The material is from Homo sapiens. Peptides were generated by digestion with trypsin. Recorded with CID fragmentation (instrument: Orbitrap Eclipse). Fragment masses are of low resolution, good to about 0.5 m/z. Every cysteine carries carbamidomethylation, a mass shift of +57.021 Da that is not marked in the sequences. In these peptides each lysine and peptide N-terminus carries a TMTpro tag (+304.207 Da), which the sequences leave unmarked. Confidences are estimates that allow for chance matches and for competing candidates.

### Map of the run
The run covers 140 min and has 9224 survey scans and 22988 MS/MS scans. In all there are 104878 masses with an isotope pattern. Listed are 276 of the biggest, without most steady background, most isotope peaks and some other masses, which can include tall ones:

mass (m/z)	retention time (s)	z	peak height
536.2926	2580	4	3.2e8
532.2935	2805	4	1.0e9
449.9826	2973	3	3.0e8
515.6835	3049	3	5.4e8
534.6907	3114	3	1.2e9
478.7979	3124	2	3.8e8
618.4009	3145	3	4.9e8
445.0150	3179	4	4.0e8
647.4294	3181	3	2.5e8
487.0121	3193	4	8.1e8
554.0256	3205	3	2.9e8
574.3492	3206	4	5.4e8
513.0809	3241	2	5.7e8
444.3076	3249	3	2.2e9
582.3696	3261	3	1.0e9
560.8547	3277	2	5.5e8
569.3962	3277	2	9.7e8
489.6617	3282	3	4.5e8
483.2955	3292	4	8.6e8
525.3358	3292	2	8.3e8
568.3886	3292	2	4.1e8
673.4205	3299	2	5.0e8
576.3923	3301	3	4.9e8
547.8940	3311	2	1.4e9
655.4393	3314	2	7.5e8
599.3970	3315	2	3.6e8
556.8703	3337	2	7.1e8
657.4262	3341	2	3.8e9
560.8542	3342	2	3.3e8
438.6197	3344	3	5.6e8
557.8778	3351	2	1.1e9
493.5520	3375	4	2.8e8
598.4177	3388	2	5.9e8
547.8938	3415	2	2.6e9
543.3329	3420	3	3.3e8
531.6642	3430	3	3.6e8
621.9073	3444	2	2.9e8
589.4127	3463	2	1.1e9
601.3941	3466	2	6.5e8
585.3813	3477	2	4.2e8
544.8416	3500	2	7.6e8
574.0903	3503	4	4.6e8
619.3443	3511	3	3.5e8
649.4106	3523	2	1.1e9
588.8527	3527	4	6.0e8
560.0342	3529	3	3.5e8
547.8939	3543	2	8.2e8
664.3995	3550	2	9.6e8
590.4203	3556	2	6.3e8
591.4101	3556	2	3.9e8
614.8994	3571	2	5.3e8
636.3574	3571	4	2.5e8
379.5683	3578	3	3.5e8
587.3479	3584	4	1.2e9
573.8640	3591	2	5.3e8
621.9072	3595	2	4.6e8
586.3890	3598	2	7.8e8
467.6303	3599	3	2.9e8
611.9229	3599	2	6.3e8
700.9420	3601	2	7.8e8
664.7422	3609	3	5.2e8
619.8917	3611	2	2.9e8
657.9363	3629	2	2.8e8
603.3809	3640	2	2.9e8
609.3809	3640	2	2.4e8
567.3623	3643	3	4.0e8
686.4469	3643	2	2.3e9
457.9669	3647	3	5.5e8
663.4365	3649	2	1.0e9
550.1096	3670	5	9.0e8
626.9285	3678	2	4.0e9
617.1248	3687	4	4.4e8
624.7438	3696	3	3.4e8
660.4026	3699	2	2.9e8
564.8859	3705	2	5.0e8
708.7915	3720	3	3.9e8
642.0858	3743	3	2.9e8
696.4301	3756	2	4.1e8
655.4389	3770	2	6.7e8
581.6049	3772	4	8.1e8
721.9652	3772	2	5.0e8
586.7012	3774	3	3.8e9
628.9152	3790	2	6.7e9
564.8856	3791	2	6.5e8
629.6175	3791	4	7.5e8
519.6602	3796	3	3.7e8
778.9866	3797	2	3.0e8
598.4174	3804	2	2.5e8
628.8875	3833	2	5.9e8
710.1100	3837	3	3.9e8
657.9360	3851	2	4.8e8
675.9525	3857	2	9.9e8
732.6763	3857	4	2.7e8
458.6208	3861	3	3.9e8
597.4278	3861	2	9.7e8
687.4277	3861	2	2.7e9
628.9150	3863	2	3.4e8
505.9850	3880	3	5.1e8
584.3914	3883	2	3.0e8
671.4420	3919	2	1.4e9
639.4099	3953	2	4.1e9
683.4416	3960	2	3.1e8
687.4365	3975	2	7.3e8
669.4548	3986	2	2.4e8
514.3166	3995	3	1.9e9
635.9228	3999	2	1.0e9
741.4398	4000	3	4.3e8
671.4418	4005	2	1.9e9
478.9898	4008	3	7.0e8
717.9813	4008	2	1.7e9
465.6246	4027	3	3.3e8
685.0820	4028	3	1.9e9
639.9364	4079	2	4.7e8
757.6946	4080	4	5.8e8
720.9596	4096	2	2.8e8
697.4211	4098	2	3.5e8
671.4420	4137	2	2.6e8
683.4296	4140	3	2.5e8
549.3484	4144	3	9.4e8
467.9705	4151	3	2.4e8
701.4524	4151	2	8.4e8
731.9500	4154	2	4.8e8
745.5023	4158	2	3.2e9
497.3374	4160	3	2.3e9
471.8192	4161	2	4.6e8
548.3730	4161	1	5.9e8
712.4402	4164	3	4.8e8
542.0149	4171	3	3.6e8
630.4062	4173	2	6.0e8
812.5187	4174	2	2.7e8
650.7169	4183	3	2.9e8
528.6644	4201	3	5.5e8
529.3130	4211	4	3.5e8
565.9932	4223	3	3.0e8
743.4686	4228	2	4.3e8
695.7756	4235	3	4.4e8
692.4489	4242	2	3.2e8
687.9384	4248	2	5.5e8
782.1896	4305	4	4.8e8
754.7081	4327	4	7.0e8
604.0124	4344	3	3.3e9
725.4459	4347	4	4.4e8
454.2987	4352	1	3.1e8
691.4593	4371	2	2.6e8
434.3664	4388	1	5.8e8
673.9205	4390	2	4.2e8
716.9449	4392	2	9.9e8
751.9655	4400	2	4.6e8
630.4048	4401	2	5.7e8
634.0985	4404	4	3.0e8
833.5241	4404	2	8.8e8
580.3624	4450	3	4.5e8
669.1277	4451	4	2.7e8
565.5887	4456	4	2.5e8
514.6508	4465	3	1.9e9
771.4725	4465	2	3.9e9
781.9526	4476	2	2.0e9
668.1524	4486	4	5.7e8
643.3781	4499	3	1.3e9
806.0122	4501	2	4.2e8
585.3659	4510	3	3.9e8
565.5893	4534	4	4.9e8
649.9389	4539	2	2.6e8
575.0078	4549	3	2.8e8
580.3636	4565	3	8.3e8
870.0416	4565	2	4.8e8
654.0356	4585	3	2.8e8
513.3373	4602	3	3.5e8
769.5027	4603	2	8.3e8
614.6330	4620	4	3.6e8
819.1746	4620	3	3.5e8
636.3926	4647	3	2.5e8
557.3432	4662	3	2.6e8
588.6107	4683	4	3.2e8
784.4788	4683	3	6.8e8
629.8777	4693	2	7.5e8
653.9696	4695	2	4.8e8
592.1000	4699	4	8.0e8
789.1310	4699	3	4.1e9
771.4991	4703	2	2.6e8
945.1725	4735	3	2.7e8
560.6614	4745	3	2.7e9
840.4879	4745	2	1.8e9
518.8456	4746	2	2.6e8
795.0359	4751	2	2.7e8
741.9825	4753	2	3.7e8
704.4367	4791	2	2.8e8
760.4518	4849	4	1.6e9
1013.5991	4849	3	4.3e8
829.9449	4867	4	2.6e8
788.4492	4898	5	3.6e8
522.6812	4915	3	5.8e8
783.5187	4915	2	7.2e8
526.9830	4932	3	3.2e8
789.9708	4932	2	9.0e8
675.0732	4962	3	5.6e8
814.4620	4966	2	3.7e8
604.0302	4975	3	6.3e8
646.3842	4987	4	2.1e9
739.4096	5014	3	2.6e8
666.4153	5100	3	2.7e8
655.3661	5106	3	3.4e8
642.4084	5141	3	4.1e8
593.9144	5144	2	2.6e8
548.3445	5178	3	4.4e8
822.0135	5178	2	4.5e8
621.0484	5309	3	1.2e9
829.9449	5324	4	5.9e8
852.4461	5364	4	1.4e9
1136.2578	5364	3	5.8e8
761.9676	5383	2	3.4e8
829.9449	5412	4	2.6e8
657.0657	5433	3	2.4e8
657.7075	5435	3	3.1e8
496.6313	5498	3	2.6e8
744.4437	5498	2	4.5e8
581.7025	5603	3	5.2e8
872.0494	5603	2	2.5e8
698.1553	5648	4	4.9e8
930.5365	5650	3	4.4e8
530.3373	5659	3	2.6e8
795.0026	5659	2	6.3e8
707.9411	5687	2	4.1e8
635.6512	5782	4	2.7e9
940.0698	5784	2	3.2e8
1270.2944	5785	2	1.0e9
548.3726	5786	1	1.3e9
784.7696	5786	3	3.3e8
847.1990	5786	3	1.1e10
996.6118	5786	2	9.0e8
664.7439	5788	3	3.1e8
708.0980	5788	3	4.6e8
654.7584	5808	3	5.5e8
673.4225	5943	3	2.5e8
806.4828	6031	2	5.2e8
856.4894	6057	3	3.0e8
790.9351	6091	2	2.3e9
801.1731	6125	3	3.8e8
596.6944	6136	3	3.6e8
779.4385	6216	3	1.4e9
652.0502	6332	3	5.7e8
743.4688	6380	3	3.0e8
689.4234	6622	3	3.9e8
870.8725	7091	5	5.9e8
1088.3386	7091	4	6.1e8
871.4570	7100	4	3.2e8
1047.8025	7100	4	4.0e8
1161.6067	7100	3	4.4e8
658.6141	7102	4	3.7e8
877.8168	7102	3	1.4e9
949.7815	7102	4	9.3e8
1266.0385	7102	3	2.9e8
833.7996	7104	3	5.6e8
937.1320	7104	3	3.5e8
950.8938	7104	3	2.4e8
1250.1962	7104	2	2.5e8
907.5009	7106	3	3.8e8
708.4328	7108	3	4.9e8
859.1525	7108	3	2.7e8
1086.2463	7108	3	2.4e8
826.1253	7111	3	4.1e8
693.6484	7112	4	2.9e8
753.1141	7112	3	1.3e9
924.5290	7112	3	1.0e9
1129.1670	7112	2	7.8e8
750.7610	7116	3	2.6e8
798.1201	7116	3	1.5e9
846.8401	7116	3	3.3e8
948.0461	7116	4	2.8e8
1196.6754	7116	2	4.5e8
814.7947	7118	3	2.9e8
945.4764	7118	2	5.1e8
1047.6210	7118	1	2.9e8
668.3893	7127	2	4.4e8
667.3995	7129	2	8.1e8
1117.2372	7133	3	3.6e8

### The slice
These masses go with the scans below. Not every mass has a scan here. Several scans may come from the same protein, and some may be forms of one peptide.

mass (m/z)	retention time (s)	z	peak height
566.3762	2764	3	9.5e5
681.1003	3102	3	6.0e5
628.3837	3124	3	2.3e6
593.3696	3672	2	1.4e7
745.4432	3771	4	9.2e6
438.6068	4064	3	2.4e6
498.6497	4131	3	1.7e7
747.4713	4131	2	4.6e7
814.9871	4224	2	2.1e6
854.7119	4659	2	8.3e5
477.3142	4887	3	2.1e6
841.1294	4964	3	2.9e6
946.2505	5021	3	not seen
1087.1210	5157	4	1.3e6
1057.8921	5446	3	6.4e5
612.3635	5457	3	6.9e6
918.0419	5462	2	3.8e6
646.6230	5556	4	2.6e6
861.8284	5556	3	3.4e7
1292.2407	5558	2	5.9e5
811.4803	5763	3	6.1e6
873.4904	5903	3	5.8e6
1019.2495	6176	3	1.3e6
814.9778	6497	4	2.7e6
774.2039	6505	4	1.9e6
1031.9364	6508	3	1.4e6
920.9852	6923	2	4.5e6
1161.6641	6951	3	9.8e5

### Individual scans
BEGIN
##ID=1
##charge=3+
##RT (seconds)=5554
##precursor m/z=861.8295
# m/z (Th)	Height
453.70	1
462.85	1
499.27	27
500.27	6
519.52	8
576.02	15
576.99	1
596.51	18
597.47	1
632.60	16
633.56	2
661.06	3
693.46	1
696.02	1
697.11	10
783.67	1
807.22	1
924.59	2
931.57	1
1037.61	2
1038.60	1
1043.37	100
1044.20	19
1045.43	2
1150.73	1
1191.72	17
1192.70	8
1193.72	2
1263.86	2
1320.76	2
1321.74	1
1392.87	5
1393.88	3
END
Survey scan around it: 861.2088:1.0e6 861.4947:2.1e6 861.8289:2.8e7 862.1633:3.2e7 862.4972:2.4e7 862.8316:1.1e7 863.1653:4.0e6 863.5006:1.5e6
Sequence: VNTFSALLLEPYKPPSAQ
P(correct): 90%
Protein: ATPase GET3 (GET3, O43681)
Peak identities: {"y5+": 499.27, "y6+": 931.57, "y8+": 1191.72, "y8++": 596.51, "y9+": 1320.76, "y9++": 661.06, "b6+": 924.59, "b7+": 1037.61, "b7++": 519.52, "b8+": 1150.73, "b8++": 576.02, "b9+": 1263.86, "b9++": 632.60, "b10+": 1392.87, "b10++": 697.11, "b13++": 1043.37, "b7+ isotope": 1038.60, "y8+ isotope": 1192.70, "y9+ isotope": 1321.74, "b10+ isotope": 1393.88}

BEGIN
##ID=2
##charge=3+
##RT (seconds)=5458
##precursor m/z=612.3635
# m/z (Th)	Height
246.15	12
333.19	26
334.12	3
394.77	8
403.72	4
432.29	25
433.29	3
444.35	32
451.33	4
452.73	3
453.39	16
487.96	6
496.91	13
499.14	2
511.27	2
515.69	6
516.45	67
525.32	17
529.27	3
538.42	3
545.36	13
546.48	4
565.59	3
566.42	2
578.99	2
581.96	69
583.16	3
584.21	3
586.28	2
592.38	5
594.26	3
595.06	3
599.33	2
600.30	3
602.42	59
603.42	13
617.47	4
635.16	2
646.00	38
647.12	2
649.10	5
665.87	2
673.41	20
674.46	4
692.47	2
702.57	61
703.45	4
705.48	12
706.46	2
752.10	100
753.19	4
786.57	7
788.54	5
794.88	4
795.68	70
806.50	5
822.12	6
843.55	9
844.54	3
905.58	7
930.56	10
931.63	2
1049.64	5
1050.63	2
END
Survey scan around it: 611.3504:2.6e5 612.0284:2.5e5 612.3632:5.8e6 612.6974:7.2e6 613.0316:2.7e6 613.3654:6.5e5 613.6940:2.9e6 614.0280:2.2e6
Sequence: MGVITVSGLAGLVSAR
P(correct): 99%
Protein: MICOS complex subunit MIC27 (APOOL, Q6UXV4)
Peak identities: {"y2+": 246.15, "y3+": 333.19, "y4+": 432.29, "y5+": 545.36, "y6+": 602.42, "y7+": 673.41, "y9+": 843.55, "y10+": 930.56, "b3+": 592.38, "b4+": 705.48, "b5+": 806.50, "b6+": 905.58, "b6++": 453.39, "b7++": 496.91, "b8+": 1049.64, "b8++": 525.32, "b9++": 581.96, "b10++": 617.47, "b11++": 646.00, "b12++": 702.57, "b13++": 752.10, "b14++": 795.68, "b5-H2O+": 788.54, "b8-H2O++": 516.45, "y4+ isotope": 433.29, "y5+ isotope": 546.48, "y6+ isotope": 603.42, "y7+ isotope": 674.46, "b4+ isotope": 706.46, "y9+ isotope": 844.54, "y10+ isotope": 931.63, "b8+ isotope": 1050.63}

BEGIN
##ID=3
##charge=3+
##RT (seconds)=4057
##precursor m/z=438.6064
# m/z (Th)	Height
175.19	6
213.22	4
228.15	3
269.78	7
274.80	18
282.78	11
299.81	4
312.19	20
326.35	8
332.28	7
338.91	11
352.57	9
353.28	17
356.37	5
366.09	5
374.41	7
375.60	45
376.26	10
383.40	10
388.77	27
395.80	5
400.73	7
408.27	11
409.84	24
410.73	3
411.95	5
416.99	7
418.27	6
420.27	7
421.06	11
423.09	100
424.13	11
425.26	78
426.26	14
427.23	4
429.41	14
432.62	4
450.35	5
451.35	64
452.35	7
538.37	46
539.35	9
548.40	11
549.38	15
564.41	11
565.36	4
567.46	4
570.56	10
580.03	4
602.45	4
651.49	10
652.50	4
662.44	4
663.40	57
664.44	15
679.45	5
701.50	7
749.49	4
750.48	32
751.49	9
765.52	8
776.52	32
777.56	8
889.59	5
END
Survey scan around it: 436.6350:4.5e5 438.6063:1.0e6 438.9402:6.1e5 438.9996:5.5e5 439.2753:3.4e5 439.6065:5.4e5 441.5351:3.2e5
Sequence: MLNLLIHR
P(correct): 99%
Protein: Pre-mRNA-processing-splicing factor 8 (PRPF8, Q6P2Q9)
Peak identities: {"y1+": 175.19, "y2+": 312.19, "y3+": 425.26, "y3++": 213.22, "y4+": 538.37, "y4++": 269.78, "y5+": 651.49, "y5++": 326.35, "y6+": 765.52, "y6++": 383.40, "b2+": 549.38, "b3+": 663.40, "b4+": 776.52, "b4++": 388.77, "b5+": 889.59, "b7++": 570.56, "a1+ or y3-NH3+": 408.27, "y3+ isotope": 426.26, "y4+ isotope": 539.35, "y5+ isotope": 652.50, "b3+ isotope": 664.44, "b4+ isotope": 777.56}

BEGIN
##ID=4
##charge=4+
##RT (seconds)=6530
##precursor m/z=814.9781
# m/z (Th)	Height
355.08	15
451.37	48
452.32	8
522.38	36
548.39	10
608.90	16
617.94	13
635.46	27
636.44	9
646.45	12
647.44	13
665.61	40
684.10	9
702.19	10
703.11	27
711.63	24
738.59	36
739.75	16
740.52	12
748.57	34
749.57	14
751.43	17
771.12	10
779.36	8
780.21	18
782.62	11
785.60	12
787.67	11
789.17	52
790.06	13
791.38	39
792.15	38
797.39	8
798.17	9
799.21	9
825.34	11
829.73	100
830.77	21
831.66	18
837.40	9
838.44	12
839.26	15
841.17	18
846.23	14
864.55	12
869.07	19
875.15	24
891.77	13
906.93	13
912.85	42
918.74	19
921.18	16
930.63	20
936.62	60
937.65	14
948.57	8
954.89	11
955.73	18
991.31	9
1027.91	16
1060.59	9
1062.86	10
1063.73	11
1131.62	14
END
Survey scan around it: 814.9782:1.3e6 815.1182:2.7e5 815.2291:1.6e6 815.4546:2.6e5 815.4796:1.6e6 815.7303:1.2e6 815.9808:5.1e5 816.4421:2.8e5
Sequence: ITYPLGLATLGATVCYPVQSVIIAK
P(correct): 90%
Protein: MICOS complex subunit MIC27 (APOOL, Q6UXV4)
Peak identities: {"y1+": 451.37, "y2+": 522.38, "y3+": 635.46, "y4+": 748.57, "y10++": 711.63, "y12++": 841.17, "y13++": 891.77, "y15++": 955.73, "b4+": 779.36, "b12++": 738.59, "b13++": 789.17, "b14++": 838.44, "b14-H2O++ or y5-H2O+": 829.73, "y1+ isotope": 452.32, "y3+ isotope": 636.44, "y4+ isotope": 749.57}

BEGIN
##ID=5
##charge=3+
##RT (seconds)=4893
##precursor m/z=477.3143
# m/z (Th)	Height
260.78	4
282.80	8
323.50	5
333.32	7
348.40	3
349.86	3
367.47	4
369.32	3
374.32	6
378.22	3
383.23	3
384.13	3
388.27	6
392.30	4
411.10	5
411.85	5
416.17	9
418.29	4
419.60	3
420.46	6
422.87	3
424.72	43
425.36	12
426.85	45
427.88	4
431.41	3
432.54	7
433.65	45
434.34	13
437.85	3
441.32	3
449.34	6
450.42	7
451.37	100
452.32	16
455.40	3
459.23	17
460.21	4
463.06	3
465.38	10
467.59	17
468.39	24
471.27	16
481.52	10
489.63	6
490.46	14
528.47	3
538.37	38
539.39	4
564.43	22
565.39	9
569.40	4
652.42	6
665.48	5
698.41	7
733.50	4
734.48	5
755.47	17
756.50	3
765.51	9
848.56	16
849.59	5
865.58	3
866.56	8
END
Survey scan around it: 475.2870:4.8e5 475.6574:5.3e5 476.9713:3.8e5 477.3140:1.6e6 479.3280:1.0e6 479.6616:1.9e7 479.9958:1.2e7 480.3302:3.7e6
Sequence: LFSLTLK
P(correct): 80%
Lower-ranked matches: LFSITLK (10%); LFSLTIK (10%)
Protein: Phosphofurin acidic cluster sorting protein 1 (PACS1, Q6VY07) (or a close relative)
Peak identities (best match): {"y1+": 451.37, "y2+": 564.43, "y2++": 282.80, "y3+": 665.48, "y5+": 865.58, "b1+": 418.29, "b3+": 652.42, "b4+": 765.51, "b4++": 383.23, "b5+": 866.56, "b6++": 490.46, "b6-H2O++": 481.52, "y5++ or b5++": 433.65, "b5-H2O+ or y5-NH3+": 848.56, "y1+ isotope": 452.32}

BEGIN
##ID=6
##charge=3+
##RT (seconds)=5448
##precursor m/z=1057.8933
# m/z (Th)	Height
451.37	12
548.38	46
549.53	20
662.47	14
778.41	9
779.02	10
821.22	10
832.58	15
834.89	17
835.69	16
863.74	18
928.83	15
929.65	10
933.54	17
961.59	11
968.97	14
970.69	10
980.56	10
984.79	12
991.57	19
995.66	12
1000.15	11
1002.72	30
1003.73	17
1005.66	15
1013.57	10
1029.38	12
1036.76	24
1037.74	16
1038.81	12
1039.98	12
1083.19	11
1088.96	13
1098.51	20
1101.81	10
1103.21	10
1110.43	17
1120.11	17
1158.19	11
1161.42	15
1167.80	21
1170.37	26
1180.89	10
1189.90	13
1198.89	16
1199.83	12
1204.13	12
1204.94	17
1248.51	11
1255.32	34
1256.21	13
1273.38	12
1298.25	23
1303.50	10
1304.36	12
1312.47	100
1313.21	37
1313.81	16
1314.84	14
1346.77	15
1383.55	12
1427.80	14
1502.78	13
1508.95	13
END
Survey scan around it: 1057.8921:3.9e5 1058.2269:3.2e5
Sequence: TPGTWNHITDQIGMFSFTGLNPK at M+1
P(correct): 99%
Protein: Aspartate aminotransferase, cytoplasmic (GOT1, P17174)
Peak identities: {"y1+": 451.37, "y2+": 548.38, "y3+": 662.47, "y5+": 832.58, "y6+": 933.54, "y8+": 1167.80, "y11+": 1502.78, "y15++": 980.56, "y22++": 1383.55, "b6+": 961.59, "b7+": 1098.51, "b11++": 778.41, "b12++": 834.89, "b14++": 928.83, "b15++": 1002.72, "b18++": 1170.37, "b19++": 1198.89, "b20++": 1255.32, "b21++": 1312.47, "b13++ or y13-H2O++": 863.74, "b10+ or y10-H2O+": 1427.80, "y2+ isotope": 549.53}

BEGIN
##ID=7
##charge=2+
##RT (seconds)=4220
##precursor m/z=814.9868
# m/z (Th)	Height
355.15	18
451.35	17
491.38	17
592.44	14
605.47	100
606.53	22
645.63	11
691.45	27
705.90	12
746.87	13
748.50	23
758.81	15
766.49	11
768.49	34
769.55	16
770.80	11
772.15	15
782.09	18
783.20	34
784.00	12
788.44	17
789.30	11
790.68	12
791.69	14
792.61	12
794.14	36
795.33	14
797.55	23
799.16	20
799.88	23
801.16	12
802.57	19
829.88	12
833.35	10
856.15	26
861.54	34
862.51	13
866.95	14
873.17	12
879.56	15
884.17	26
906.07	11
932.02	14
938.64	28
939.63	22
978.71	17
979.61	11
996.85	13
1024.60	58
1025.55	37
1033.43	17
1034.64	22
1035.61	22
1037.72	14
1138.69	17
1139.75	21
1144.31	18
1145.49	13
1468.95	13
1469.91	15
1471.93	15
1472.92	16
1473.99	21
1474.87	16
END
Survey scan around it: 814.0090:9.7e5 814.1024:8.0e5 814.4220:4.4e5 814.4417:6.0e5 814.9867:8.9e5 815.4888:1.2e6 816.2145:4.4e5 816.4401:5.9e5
Sequence: WTVGLYPGK
P(correct): 99%
Protein: Protein O-linked-mannose beta-1,4-N-acetylglucosaminyltransferase 2 (POMGNT2, Q8NAT1)
Peak identities: {"y1+": 451.35, "y3+": 605.47, "y4+": 768.49, "y6+": 938.64, "y7+": 1037.72, "y8+": 1138.69, "b2+": 592.44, "b3+": 691.45, "b4+": 748.50, "b5+": 861.54, "b6+": 1024.60, "b1+ or y2-NH3+": 491.38, "y3+ isotope": 606.53, "y4+ isotope": 769.55, "b5+ isotope": 862.51, "b6+ isotope": 1025.55}

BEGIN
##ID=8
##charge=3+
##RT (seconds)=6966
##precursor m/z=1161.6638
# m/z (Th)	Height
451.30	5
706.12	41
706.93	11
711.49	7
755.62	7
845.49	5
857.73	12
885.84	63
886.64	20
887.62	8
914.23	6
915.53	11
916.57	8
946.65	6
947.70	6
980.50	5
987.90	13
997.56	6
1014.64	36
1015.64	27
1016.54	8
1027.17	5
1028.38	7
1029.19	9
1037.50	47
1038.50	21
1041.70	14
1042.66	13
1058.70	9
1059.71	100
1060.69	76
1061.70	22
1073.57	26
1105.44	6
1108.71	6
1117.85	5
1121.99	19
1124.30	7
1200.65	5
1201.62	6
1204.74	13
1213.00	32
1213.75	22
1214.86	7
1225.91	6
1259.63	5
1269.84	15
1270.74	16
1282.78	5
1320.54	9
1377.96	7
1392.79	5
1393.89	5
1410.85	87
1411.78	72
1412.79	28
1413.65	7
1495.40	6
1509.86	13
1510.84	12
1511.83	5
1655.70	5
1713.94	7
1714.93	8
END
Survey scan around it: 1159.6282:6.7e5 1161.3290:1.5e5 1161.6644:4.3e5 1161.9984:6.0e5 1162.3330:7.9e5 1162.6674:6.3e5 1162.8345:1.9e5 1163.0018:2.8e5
Sequence: SLLNITIPISLSNVGFVPLYGGDQTQK
P(correct): 90%
Protein: Soluble lamin-associated protein of 75 kDa (FAM169A, Q9Y6X4)
Peak identities: {"y1+": 451.30, "y6+": 980.50, "y7+": 1037.50, "y8+": 1200.65, "y10+": 1410.85, "y10++": 706.12, "y11+": 1509.86, "y11++": 755.62, "y13+": 1713.94, "y13++": 857.73, "y20++": 1213.00, "b5+": 845.49, "b6+": 946.65, "b7+": 1059.71, "b9+": 1269.84, "b14++": 885.84, "b15++": 914.23, "b16++": 987.90, "y10-H2O+": 1392.79, "b7-H2O+": 1041.70, "y7+ isotope": 1038.50, "b7+ isotope": 1060.69, "y10+ isotope": 1411.78, "y11+ isotope": 1510.84, "y13+ isotope": 1714.93}

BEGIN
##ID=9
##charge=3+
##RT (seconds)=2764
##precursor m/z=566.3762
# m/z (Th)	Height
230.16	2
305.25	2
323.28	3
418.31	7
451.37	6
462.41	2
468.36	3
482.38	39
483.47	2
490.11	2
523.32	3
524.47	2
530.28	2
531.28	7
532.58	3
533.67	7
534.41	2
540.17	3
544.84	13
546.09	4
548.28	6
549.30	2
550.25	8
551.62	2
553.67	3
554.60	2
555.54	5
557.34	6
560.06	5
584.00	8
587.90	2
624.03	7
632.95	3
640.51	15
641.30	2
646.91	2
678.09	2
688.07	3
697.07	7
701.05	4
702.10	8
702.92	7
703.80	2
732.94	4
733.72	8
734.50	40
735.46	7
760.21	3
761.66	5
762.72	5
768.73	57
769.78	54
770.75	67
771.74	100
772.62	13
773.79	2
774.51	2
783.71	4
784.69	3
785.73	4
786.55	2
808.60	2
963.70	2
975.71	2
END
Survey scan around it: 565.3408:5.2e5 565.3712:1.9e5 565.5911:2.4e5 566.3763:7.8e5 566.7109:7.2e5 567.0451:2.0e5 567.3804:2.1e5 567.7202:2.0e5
Sequence: ILKPGEK
P(correct): 85%
Protein: Transmembrane protein 131 (TMEM131, Q92545) (or a close relative)
Peak identities: {"y1+": 451.37, "y4+": 734.50, "y5++": 584.00, "y6++": 640.51, "b1+": 418.31, "b3++": 482.38, "b6++": 624.03, "y4+ isotope": 735.46}

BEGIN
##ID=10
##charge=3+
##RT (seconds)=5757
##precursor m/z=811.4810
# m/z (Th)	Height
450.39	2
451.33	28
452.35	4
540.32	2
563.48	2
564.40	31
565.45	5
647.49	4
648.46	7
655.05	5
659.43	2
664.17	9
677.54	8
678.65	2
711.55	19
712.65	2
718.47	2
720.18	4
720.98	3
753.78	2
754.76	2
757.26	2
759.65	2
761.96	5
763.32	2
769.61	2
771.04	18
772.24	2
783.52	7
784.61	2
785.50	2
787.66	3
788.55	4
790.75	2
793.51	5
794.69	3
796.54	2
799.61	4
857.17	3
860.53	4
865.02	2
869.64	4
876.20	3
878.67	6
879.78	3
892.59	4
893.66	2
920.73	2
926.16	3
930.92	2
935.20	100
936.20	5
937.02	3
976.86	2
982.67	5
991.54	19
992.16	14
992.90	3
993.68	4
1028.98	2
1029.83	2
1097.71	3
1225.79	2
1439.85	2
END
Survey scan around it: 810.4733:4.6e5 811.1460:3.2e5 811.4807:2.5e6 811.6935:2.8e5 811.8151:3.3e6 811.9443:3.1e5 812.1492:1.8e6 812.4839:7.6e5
Sequence: TYTVNTLQTLTSQLLK
P(correct): 99%
Protein: Conserved oligomeric Golgi complex subunit 3 (COG3, Q96JB2)
Peak identities: {"y1+": 451.33, "y2+": 564.40, "y3+": 677.54, "y5+": 892.59, "y6+": 993.68, "b7+": 1097.71, "b8+": 1225.79, "b9++": 664.17, "b10+": 1439.85, "b11++": 771.04, "b13++": 878.67, "b14++": 935.20, "b15++": 991.54, "y4-NH3+": 788.55, "b10-H2O++": 711.55, "b11-H2O++": 761.96, "y1+ isotope": 452.35, "y2+ isotope": 565.45, "y3+ isotope": 678.65, "y5+ isotope": 893.66}

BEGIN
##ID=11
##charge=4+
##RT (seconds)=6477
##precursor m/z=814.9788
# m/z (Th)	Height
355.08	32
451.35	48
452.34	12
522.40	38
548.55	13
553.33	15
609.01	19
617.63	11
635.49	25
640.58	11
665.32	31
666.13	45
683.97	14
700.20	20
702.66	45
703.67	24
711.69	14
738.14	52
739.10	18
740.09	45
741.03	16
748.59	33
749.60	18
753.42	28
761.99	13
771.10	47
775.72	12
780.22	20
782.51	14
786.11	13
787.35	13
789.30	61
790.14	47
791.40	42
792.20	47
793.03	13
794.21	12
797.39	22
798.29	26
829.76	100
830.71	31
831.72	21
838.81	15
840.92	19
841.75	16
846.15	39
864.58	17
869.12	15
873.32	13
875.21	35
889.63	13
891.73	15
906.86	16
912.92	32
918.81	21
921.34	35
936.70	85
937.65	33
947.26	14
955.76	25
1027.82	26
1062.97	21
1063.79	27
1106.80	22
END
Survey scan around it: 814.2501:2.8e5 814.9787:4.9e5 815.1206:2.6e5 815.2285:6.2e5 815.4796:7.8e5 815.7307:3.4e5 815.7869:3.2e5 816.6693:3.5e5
Same precursor as scan 4. The peaks in common include scan 4's y1+, y2+, y3+, y4+, y10++, y12++, y13++ and y15++.
Sequence: ITYPLGLATLGATVCYPVQSVIIAK
P(correct): 90%
Protein: MICOS complex subunit MIC27 (APOOL, Q6UXV4)
Peak identities: {"y1+": 451.35, "y2+": 522.40, "y3+": 635.49, "y4+": 748.59, "y10++": 711.69, "y12++": 840.92, "y13++": 891.73, "y15++": 955.76, "b13++": 789.30, "b14++": 838.81, "b13-H2O++": 780.22, "b14-H2O++ or y5-H2O+": 829.76, "y1+ isotope": 452.34, "y4+ isotope": 749.60}

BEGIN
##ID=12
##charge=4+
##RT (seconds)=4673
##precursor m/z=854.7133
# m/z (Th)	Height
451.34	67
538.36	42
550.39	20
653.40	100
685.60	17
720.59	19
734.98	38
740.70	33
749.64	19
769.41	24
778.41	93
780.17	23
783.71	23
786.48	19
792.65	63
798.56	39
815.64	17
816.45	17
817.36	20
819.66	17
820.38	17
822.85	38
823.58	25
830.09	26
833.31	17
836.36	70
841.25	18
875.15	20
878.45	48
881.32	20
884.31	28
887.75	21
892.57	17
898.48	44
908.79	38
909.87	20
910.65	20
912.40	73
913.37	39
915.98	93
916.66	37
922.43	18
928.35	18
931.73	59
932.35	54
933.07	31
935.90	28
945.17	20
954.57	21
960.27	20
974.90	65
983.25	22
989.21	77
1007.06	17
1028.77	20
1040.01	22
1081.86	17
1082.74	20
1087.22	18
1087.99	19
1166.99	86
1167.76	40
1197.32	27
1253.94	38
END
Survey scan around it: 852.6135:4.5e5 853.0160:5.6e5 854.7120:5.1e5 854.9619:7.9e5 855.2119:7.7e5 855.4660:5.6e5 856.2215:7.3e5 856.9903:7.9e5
Sequence: LKPFFEGMSQSSSQTEIGSLN[Deamidated]SK
P(correct): 95%
Protein: Phosphofurin acidic cluster sorting protein 1 (PACS1, Q6VY07)
Peak identities: {"y1+": 451.34, "y2+": 538.36, "y3+": 653.40, "y11++": 734.98, "y12++": 778.41, "y18++": 1087.99, "b8++": 780.17, "b9++": 823.58, "b10++": 887.75, "b12++": 974.90, "b16++": 1197.32, "y6-H2O+": 892.57, "b17++ or y9+": 1253.94}

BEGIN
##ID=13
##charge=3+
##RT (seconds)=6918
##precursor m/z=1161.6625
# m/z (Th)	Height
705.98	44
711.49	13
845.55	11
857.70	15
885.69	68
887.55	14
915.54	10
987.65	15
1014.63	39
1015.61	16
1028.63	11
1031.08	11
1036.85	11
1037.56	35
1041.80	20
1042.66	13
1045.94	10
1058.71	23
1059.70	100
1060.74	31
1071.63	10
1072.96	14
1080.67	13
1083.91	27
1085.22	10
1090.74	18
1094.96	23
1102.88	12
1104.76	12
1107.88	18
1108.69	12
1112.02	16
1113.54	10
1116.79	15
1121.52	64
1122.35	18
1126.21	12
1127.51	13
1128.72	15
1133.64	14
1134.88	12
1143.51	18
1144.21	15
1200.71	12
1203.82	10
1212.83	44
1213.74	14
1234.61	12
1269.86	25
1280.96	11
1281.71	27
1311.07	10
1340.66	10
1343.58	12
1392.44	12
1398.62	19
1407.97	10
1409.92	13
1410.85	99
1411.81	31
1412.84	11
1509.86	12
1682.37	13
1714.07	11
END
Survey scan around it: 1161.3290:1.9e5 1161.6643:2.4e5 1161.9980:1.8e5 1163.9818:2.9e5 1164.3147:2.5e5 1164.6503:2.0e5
The same precursor as scan 8. Shared peaks include scan 8's y7+, y8+, y10+, y10++, y11+, y13+, y13++ and y20++.
Sequence: SLLNITIPISLSNVGFVPLYGGDQTQK
P(correct): 90%
Protein: Soluble lamin-associated protein of 75 kDa (FAM169A, Q9Y6X4)
Peak identities: {"y7+": 1037.56, "y8+": 1200.71, "y10+": 1410.85, "y10++": 705.98, "y11+": 1509.86, "y13+": 1714.07, "y13++": 857.70, "y18++": 1107.88, "y20++": 1212.83, "b5+": 845.55, "b7+": 1059.70, "b9+": 1269.86, "b14++": 885.69, "b16++": 987.65, "b22++": 1280.96, "b7+ isotope": 1060.74, "y10+ isotope": 1411.81}

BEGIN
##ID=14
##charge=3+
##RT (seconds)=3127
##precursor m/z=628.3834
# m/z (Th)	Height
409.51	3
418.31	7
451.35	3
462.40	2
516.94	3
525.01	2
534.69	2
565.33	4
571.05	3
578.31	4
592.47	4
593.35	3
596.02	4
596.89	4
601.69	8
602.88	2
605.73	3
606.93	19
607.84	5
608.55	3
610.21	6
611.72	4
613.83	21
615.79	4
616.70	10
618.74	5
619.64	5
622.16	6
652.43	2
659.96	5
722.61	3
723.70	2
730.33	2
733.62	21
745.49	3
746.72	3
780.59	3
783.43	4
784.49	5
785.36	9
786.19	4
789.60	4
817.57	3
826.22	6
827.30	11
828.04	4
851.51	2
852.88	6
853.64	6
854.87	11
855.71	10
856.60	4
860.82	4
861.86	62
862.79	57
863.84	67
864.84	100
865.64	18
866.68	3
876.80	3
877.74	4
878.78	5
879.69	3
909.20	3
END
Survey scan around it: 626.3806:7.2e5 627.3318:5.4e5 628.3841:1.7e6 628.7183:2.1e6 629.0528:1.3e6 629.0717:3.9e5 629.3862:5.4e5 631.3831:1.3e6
Sequence: IFSQANTPLKR
P(correct): 90%
Protein: Long-chain-fatty-acid--CoA ligase 6 (ACSL6, Q9UKU0)
Peak identities: {"y4+": 817.57, "y8++": 616.70, "y10++": 733.62, "b1+": 418.31, "b2+": 565.33, "b3+": 652.43, "b4+": 780.59, "b5+": 851.51, "b10++": 854.87}

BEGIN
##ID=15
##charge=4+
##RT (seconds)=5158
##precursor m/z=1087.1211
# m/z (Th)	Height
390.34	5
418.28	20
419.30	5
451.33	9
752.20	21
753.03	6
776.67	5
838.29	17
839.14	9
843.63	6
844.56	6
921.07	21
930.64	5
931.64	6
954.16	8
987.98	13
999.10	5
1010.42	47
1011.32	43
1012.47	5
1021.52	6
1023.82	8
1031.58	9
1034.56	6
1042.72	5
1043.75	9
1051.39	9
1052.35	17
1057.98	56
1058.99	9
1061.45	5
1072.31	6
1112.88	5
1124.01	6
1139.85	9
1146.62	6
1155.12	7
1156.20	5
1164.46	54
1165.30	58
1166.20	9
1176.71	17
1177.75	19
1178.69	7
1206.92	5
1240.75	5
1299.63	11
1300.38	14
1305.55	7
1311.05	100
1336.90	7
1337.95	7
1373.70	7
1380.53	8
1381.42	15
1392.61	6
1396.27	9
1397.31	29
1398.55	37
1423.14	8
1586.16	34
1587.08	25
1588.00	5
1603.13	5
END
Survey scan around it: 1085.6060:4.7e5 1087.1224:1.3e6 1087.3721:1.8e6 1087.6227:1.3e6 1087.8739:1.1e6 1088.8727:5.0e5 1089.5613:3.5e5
Sequence: IPNTSLFVPLTVKPQGPSADGDVGAELTRPLDK
P(correct): 90%
Protein: ATP-dependent RNA helicase SUPV3L1, mitochondrial (SUPV3L1, Q8IYB8)
Peak identities: {"y1+": 451.33, "y7+": 1146.62, "y11++": 752.20, "y13++": 838.29, "y20++": 1164.46, "y21++": 1380.53, "b1+": 418.28, "b6+": 930.64, "b8+": 1176.71, "b13++": 1010.42, "y18-H2O++": 1042.72, "y20-H2O++": 1155.12, "a1+": 390.34, "y18++ or y25-H2O+++": 1051.39, "b1+ isotope": 419.30}

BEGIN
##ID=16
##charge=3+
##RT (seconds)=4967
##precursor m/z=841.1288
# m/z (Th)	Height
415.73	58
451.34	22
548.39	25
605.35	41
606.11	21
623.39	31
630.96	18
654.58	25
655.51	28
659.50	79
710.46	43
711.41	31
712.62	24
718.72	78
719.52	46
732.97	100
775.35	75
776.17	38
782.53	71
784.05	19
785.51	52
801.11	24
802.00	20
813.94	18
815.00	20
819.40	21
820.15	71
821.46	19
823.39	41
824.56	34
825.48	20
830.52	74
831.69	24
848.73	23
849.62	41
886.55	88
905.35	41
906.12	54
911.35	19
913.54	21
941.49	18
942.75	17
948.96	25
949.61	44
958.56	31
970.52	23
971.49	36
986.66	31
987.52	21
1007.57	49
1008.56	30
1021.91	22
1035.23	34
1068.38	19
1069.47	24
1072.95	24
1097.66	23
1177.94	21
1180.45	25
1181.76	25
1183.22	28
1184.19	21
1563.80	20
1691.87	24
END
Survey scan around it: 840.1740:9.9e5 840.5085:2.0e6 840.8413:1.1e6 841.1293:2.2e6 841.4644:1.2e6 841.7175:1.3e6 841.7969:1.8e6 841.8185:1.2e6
Sequence: ITTWYQYGFVQPQGPK
P(correct): 99%
Protein: Protein O-linked-mannose beta-1,4-N-acetylglucosaminyltransferase 2 (POMGNT2, Q8NAT1)
Peak identities: {"y1+": 451.34, "y2+": 548.39, "y3+": 605.35, "y5+": 830.52, "y5++": 415.73, "y6+": 958.56, "b6+": 1097.66, "b8++": 659.50, "b9++": 732.97, "b10+": 1563.80, "b10++": 782.53, "b11+": 1691.87, "a6+": 1069.47, "y6-NH3+ or a5+": 941.49, "y5+ isotope": 831.69}

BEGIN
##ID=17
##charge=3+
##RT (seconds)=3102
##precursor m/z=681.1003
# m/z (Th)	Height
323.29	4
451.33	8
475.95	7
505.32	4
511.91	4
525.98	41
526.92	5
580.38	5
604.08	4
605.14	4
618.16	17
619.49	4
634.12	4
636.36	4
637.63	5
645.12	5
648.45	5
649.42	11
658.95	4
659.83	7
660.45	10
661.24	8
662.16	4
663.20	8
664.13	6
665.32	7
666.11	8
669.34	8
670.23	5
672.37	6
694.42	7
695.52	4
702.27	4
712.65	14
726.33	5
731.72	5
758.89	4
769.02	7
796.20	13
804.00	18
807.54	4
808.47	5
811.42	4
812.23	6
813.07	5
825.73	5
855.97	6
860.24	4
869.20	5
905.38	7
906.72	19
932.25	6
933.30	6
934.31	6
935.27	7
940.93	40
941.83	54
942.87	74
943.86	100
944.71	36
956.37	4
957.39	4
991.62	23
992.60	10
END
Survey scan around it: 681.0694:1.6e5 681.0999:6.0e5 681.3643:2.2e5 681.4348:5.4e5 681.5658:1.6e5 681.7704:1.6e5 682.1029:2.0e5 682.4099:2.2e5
Sequence: SLIKPSINEK
P(correct): 99%
Protein: ATP-dependent RNA helicase SUPV3L1, mitochondrial (SUPV3L1, Q8IYB8)
Peak identities: {"y1+": 451.33, "y2+": 580.38, "y3+": 694.42, "y4+": 807.54, "y6+": 991.62, "y7++": 712.65, "y8++": 769.02, "y9++": 825.73, "b2+": 505.32, "b4++": 525.98, "b6++": 618.16, "b9++": 796.20, "y3+ isotope": 695.52, "y6+ isotope": 992.60}

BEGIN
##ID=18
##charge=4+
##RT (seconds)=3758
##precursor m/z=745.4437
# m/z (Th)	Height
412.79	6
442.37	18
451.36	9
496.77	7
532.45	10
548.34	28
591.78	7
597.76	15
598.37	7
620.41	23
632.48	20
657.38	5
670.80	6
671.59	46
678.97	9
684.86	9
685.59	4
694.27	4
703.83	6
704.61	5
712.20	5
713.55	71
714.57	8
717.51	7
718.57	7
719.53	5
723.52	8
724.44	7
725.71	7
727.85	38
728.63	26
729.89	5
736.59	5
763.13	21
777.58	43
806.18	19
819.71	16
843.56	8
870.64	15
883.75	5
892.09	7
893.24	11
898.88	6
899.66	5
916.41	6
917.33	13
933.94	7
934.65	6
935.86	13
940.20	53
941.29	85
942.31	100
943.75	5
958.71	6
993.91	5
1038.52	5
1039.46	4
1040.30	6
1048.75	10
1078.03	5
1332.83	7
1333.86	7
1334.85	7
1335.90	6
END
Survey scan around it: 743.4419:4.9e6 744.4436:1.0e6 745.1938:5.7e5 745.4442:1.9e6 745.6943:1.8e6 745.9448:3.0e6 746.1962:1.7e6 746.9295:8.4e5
Sequence: KSPAAMFLVGEGSPDKK
P(correct): 99%
Protein: Tubby-related protein 1 (TULP1, O00294)
Peak identities: {"y1+": 451.36, "y2+": 883.75, "y2++": 442.37, "y4++": 548.34, "y6++": 620.41, "y7++": 684.86, "y8++": 713.55, "y9++": 763.13, "y10++": 819.71, "y11++": 893.24, "y12++": 958.71, "y15++": 1078.03, "b2++": 412.79, "b5++": 532.45, "b6++": 597.76, "b7++": 671.59, "b8++": 727.85, "b9++": 777.58, "b10++": 806.18, "b11++": 870.64, "b13++": 942.31, "b15++": 1048.75}

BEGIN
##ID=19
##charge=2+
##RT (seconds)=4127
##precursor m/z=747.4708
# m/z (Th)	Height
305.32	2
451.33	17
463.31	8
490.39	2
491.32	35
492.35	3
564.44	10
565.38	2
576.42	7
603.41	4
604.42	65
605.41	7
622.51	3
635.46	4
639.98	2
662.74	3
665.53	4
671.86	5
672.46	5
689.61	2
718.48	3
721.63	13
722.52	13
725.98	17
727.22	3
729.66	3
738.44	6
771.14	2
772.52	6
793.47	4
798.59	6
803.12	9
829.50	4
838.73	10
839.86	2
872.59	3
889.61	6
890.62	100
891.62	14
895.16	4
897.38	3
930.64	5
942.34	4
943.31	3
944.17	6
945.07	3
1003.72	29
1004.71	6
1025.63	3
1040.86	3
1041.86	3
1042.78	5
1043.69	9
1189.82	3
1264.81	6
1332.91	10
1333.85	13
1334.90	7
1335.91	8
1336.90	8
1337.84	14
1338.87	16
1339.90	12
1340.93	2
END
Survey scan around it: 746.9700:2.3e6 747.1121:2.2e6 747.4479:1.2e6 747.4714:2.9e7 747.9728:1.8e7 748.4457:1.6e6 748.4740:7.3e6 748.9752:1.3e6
Sequence: WLPAGTLK
P(correct): 99%
Protein: Long-chain-fatty-acid--CoA ligase 6 (ACSL6, Q9UKU0)
Peak identities: {"y1+": 451.33, "y2+": 564.44, "y3+": 665.53, "y4+": 722.52, "y5+": 793.47, "y6+": 890.62, "y7+": 1003.72, "b1+": 491.32, "b2+": 604.42, "b4+": 772.52, "b5+": 829.50, "b6+": 930.64, "b7+": 1043.69, "y6-H2O+": 872.59, "b7-H2O+": 1025.63, "a1+": 463.31, "a2+": 576.42, "b1+ isotope": 492.35, "y2+ isotope": 565.38, "b2+ isotope": 605.41, "y6+ isotope": 891.62, "y7+ isotope": 1004.71}

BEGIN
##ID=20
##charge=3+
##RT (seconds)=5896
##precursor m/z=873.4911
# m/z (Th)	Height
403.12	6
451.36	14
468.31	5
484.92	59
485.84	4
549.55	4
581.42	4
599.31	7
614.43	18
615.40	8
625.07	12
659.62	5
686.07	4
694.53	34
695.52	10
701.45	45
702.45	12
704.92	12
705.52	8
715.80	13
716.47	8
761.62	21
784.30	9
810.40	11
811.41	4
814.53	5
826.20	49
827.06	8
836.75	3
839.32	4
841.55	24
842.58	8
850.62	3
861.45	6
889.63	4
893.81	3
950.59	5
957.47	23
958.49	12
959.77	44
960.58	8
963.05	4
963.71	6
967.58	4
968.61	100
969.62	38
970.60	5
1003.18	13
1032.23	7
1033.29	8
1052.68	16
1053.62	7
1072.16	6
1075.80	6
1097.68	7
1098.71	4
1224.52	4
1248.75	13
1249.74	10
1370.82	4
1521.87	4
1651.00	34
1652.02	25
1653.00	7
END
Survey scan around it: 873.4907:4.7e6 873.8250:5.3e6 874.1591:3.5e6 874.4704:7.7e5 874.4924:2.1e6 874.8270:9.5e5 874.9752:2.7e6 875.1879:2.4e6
Sequence: YLIFPNPVCLEPGISYK
P(correct): 99%
Protein: Laminin subunit beta-2 (LAMB2, P55268)
Peak identities: {"y1+": 451.36, "y2+": 614.43, "y3+": 701.45, "y4+": 814.53, "y6+": 968.61, "y6++": 484.92, "y7+": 1097.68, "y7++": 549.55, "y9+": 1370.82, "y9++": 686.07, "y11++": 784.30, "y13++": 889.63, "y14++": 963.05, "b1+": 468.31, "b2+": 581.42, "b3+": 694.53, "b4+": 841.55, "b6+": 1052.68, "b8+": 1248.75, "b8++": 625.07, "b9++": 704.92, "b10+": 1521.87, "b10++": 761.62, "b11+": 1651.00, "b11++": 826.20, "b14++": 959.77, "b15++": 1003.18, "b16-H2O++": 1075.80, "y2+ isotope": 615.40, "b3+ isotope": 695.52, "y3+ isotope": 702.45, "b4+ isotope": 842.58, "y6+ isotope": 969.62, "b6+ isotope": 1053.62, "y7+ isotope": 1098.71, "b8+ isotope": 1249.74, "b11+ isotope": 1652.02}

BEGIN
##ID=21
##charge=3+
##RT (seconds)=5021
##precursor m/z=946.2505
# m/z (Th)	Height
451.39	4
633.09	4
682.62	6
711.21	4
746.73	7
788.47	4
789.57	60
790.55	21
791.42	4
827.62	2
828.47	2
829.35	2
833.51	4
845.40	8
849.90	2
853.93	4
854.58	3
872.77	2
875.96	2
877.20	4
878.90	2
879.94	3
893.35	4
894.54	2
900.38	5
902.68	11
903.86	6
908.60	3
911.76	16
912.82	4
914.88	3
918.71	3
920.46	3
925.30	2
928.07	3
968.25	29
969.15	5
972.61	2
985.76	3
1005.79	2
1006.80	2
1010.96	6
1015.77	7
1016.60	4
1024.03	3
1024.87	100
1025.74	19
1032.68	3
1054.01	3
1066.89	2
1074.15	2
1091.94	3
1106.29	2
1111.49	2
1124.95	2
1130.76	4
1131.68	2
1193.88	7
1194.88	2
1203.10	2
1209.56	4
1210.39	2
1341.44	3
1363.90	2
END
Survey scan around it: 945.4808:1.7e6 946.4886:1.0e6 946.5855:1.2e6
Sequence: DKVTLVVGASQDIIPQLK
P(correct): 99%
Protein: Catechol O-methyltransferase (COMT, P21964)
Peak identities: {"y1+": 451.39, "y4+": 789.57, "y5+": 902.68, "y6+": 1015.77, "y7+": 1130.76, "y14++": 893.35, "y17++": 1209.56, "b7+": 1363.90, "b9++": 746.73, "b12++": 911.76, "b13++": 968.25, "b14++": 1024.87, "b17++": 1193.88, "y4+ isotope": 790.55, "y5+ isotope": 903.86, "y6+ isotope": 1016.60, "y7+ isotope": 1131.68}

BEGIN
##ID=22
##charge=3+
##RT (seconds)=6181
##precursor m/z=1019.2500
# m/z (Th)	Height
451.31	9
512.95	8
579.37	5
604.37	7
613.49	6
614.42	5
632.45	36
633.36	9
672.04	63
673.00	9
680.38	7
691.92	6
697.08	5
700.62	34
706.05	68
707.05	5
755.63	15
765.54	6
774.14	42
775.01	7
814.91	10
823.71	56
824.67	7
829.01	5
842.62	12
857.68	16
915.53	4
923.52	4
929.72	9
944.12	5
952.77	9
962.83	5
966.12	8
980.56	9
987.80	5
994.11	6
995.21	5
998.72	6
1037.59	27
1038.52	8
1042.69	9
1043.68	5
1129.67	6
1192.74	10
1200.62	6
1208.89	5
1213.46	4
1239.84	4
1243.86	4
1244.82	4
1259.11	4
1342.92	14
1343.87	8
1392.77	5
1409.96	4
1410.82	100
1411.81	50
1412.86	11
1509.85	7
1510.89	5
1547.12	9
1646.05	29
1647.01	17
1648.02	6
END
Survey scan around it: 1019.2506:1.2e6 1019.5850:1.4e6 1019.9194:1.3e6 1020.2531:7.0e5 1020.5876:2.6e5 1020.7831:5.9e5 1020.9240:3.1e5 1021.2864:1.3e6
Against scan 13, this peptide measures about 427.24 Da lighter. The peaks in common include that scan's y7+, y8+, y10+, y10++, y11+ and y13++. Shifted by that mass, divided by the ion's charge: scan 13's b7+ to 632.45 (b3+ here), b9+ to 842.62 (b5+ here), b14++ to 672.04 (b10++ here), b16++ to 774.14 (b12++ here).
Sequence: ITIPISLSNVGFVPLYGGDQTQK
P(correct): 99%
Protein: Soluble lamin-associated protein of 75 kDa (FAM169A, Q9Y6X4)
Peak identities: {"y1+": 451.31, "y2+": 579.37, "y3+": 680.38, "y5+": 923.52, "y6+": 980.56, "y7+": 1037.59, "y8+": 1200.62, "y10+": 1410.82, "y10++": 706.05, "y11+": 1509.85, "y11++": 755.63, "y12++": 829.01, "y13++": 857.68, "b3+": 632.45, "b5+": 842.62, "b6+": 929.72, "b7+": 1042.69, "b8+": 1129.67, "b9+": 1243.86, "b10+": 1342.92, "b10++": 672.04, "b11++": 700.62, "b12+": 1547.12, "b12++": 774.14, "b13+": 1646.05, "b13++": 823.71, "y10-H2O+": 1392.77, "y16-H2O++": 998.72, "b3+ isotope": 633.36, "y7+ isotope": 1038.52, "b7+ isotope": 1043.68, "b10+ isotope": 1343.87, "y10+ isotope": 1411.81, "y11+ isotope": 1510.89, "b13+ isotope": 1647.01}

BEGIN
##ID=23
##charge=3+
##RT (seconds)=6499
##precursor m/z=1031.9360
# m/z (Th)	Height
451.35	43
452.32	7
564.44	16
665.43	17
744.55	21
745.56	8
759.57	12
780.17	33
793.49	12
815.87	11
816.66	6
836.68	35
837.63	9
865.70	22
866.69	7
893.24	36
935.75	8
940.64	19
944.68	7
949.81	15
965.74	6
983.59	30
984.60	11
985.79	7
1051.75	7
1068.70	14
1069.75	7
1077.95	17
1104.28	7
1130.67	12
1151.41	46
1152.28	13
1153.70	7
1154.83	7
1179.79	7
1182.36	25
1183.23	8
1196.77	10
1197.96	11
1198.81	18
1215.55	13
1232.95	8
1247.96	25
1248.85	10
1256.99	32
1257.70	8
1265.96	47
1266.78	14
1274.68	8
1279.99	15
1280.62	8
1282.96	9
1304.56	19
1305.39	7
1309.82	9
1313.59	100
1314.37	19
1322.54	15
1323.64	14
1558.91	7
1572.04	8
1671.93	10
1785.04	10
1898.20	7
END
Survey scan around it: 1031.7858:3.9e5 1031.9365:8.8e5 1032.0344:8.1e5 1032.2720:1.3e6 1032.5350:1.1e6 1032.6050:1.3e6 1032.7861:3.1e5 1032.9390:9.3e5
Sequence: AALSSQQQQQLALLLQQFQTLK
P(correct): 90%
Protein: GRB10-interacting GYF protein 2 (GIGYF2, Q6Y7W6)
Peak identities: {"y1+": 451.35, "y2+": 564.44, "y3+": 665.43, "y4+": 793.49, "y5+": 940.64, "y6+": 1068.70, "y7+": 1196.77, "y8+": 1309.82, "b11++": 744.55, "b12+": 1558.91, "b12++": 780.17, "b13+": 1671.93, "b13++": 836.68, "b14+": 1785.04, "b14++": 893.24, "b15+": 1898.20, "b15++": 949.81, "b17++": 1077.95, "b18++": 1151.41, "b20++": 1265.96, "b21++": 1322.54, "y6-NH3+": 1051.75, "y7-NH3+": 1179.79, "b20-H2O++": 1256.99, "b21-H2O++": 1313.59, "b19++ or y18-H2O++": 1215.55, "y1+ isotope": 452.32, "y6+ isotope": 1069.75}

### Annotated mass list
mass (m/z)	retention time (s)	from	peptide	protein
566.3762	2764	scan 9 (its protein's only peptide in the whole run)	ILKPGEK	TMEM131 (or a close relative) (rests on one peptide)
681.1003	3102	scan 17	SLIKPSINEK	SUPV3L1
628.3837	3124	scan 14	IFSQANTPLKR	ACSL6
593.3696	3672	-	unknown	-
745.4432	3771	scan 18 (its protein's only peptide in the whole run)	KSPAAMFLVGEGSPDKK	TULP1 (rests on one peptide)
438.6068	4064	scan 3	MLNLLIHR	PRPF8
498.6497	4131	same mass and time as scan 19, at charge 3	WLPAGTLK	ACSL6
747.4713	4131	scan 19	WLPAGTLK	ACSL6
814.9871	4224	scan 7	WTVGLYPGK	POMGNT2
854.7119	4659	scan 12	LKPFFEGMSQSSSQTEIGSLN[Deamidated]SK	PACS1
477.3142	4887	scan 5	LFSLTLK (I or L uncertain)	PACS1 (or a close relative)
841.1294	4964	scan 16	ITTWYQYGFVQPQGPK	POMGNT2
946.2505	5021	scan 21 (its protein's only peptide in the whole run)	DKVTLVVGASQDIIPQLK	COMT (rests on one peptide)
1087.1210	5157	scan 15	IPNTSLFVPLTVKPQGPSADGDVGAELTRPLDK	SUPV3L1
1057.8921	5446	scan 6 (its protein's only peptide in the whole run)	TPGTWNHITDQIGMFSFTGLNPK at M+1	GOT1 (rests on one peptide)
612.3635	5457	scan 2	MGVITVSGLAGLVSAR	APOOL
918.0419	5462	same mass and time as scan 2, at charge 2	MGVITVSGLAGLVSAR	APOOL
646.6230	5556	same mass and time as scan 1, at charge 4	VNTFSALLLEPYKPPSAQ	GET3
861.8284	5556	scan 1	VNTFSALLLEPYKPPSAQ	GET3
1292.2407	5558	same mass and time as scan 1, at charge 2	VNTFSALLLEPYKPPSAQ	GET3
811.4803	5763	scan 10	TYTVNTLQTLTSQLLK	COG3
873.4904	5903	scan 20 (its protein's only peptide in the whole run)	YLIFPNPVCLEPGISYK	LAMB2 (rests on one peptide)
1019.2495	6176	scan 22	ITIPISLSNVGFVPLYGGDQTQK	FAM169A
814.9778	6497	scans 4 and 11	ITYPLGLATLGATVCYPVQSVIIAK	APOOL
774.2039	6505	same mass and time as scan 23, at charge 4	AALSSQQQQQLALLLQQFQTLK	GIGYF2
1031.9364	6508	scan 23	AALSSQQQQQLALLLQQFQTLK	GIGYF2
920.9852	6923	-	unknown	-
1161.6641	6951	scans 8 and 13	SLLNITIPISLSNVGFVPLYGGDQTQK	FAM169A

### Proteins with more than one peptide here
- Scans 2, 4 and 11: 2 peptides of MICOS complex subunit MIC27 (APOOL, Q6UXV4). These scans cover residues 115-130 and 138-162 of its 268 residues.
- Scans 5 and 12: 2 peptides of Phosphofurin acidic cluster sorting protein 1 (PACS1, Q6VY07). These scans cover residues 120-126 and 399-421 of its 963 residues. 1 of the peptides could also come from a close relative.
- Scans 7 and 16: 2 peptides of Protein O-linked-mannose beta-1,4-N-acetylglucosaminyltransferase 2 (POMGNT2, Q8NAT1). These scans cover residues 239-254 and 476-484 of its 580 residues.
- Scans 8, 13 and 22: 2 peptides of Soluble lamin-associated protein of 75 kDa (FAM169A, Q9Y6X4). These scans cover residues 39-65 of its 670 residues.
- Scans 14 and 19: 2 peptides of Long-chain-fatty-acid--CoA ligase 6 (ACSL6, Q9UKU0). These scans cover residues 377-387 and 544-551 of its 697 residues.
- Scans 15 and 17: 2 peptides of ATP-dependent RNA helicase SUPV3L1, mitochondrial (SUPV3L1, Q8IYB8). These scans cover residues 58-90 and 442-451 of its 786 residues.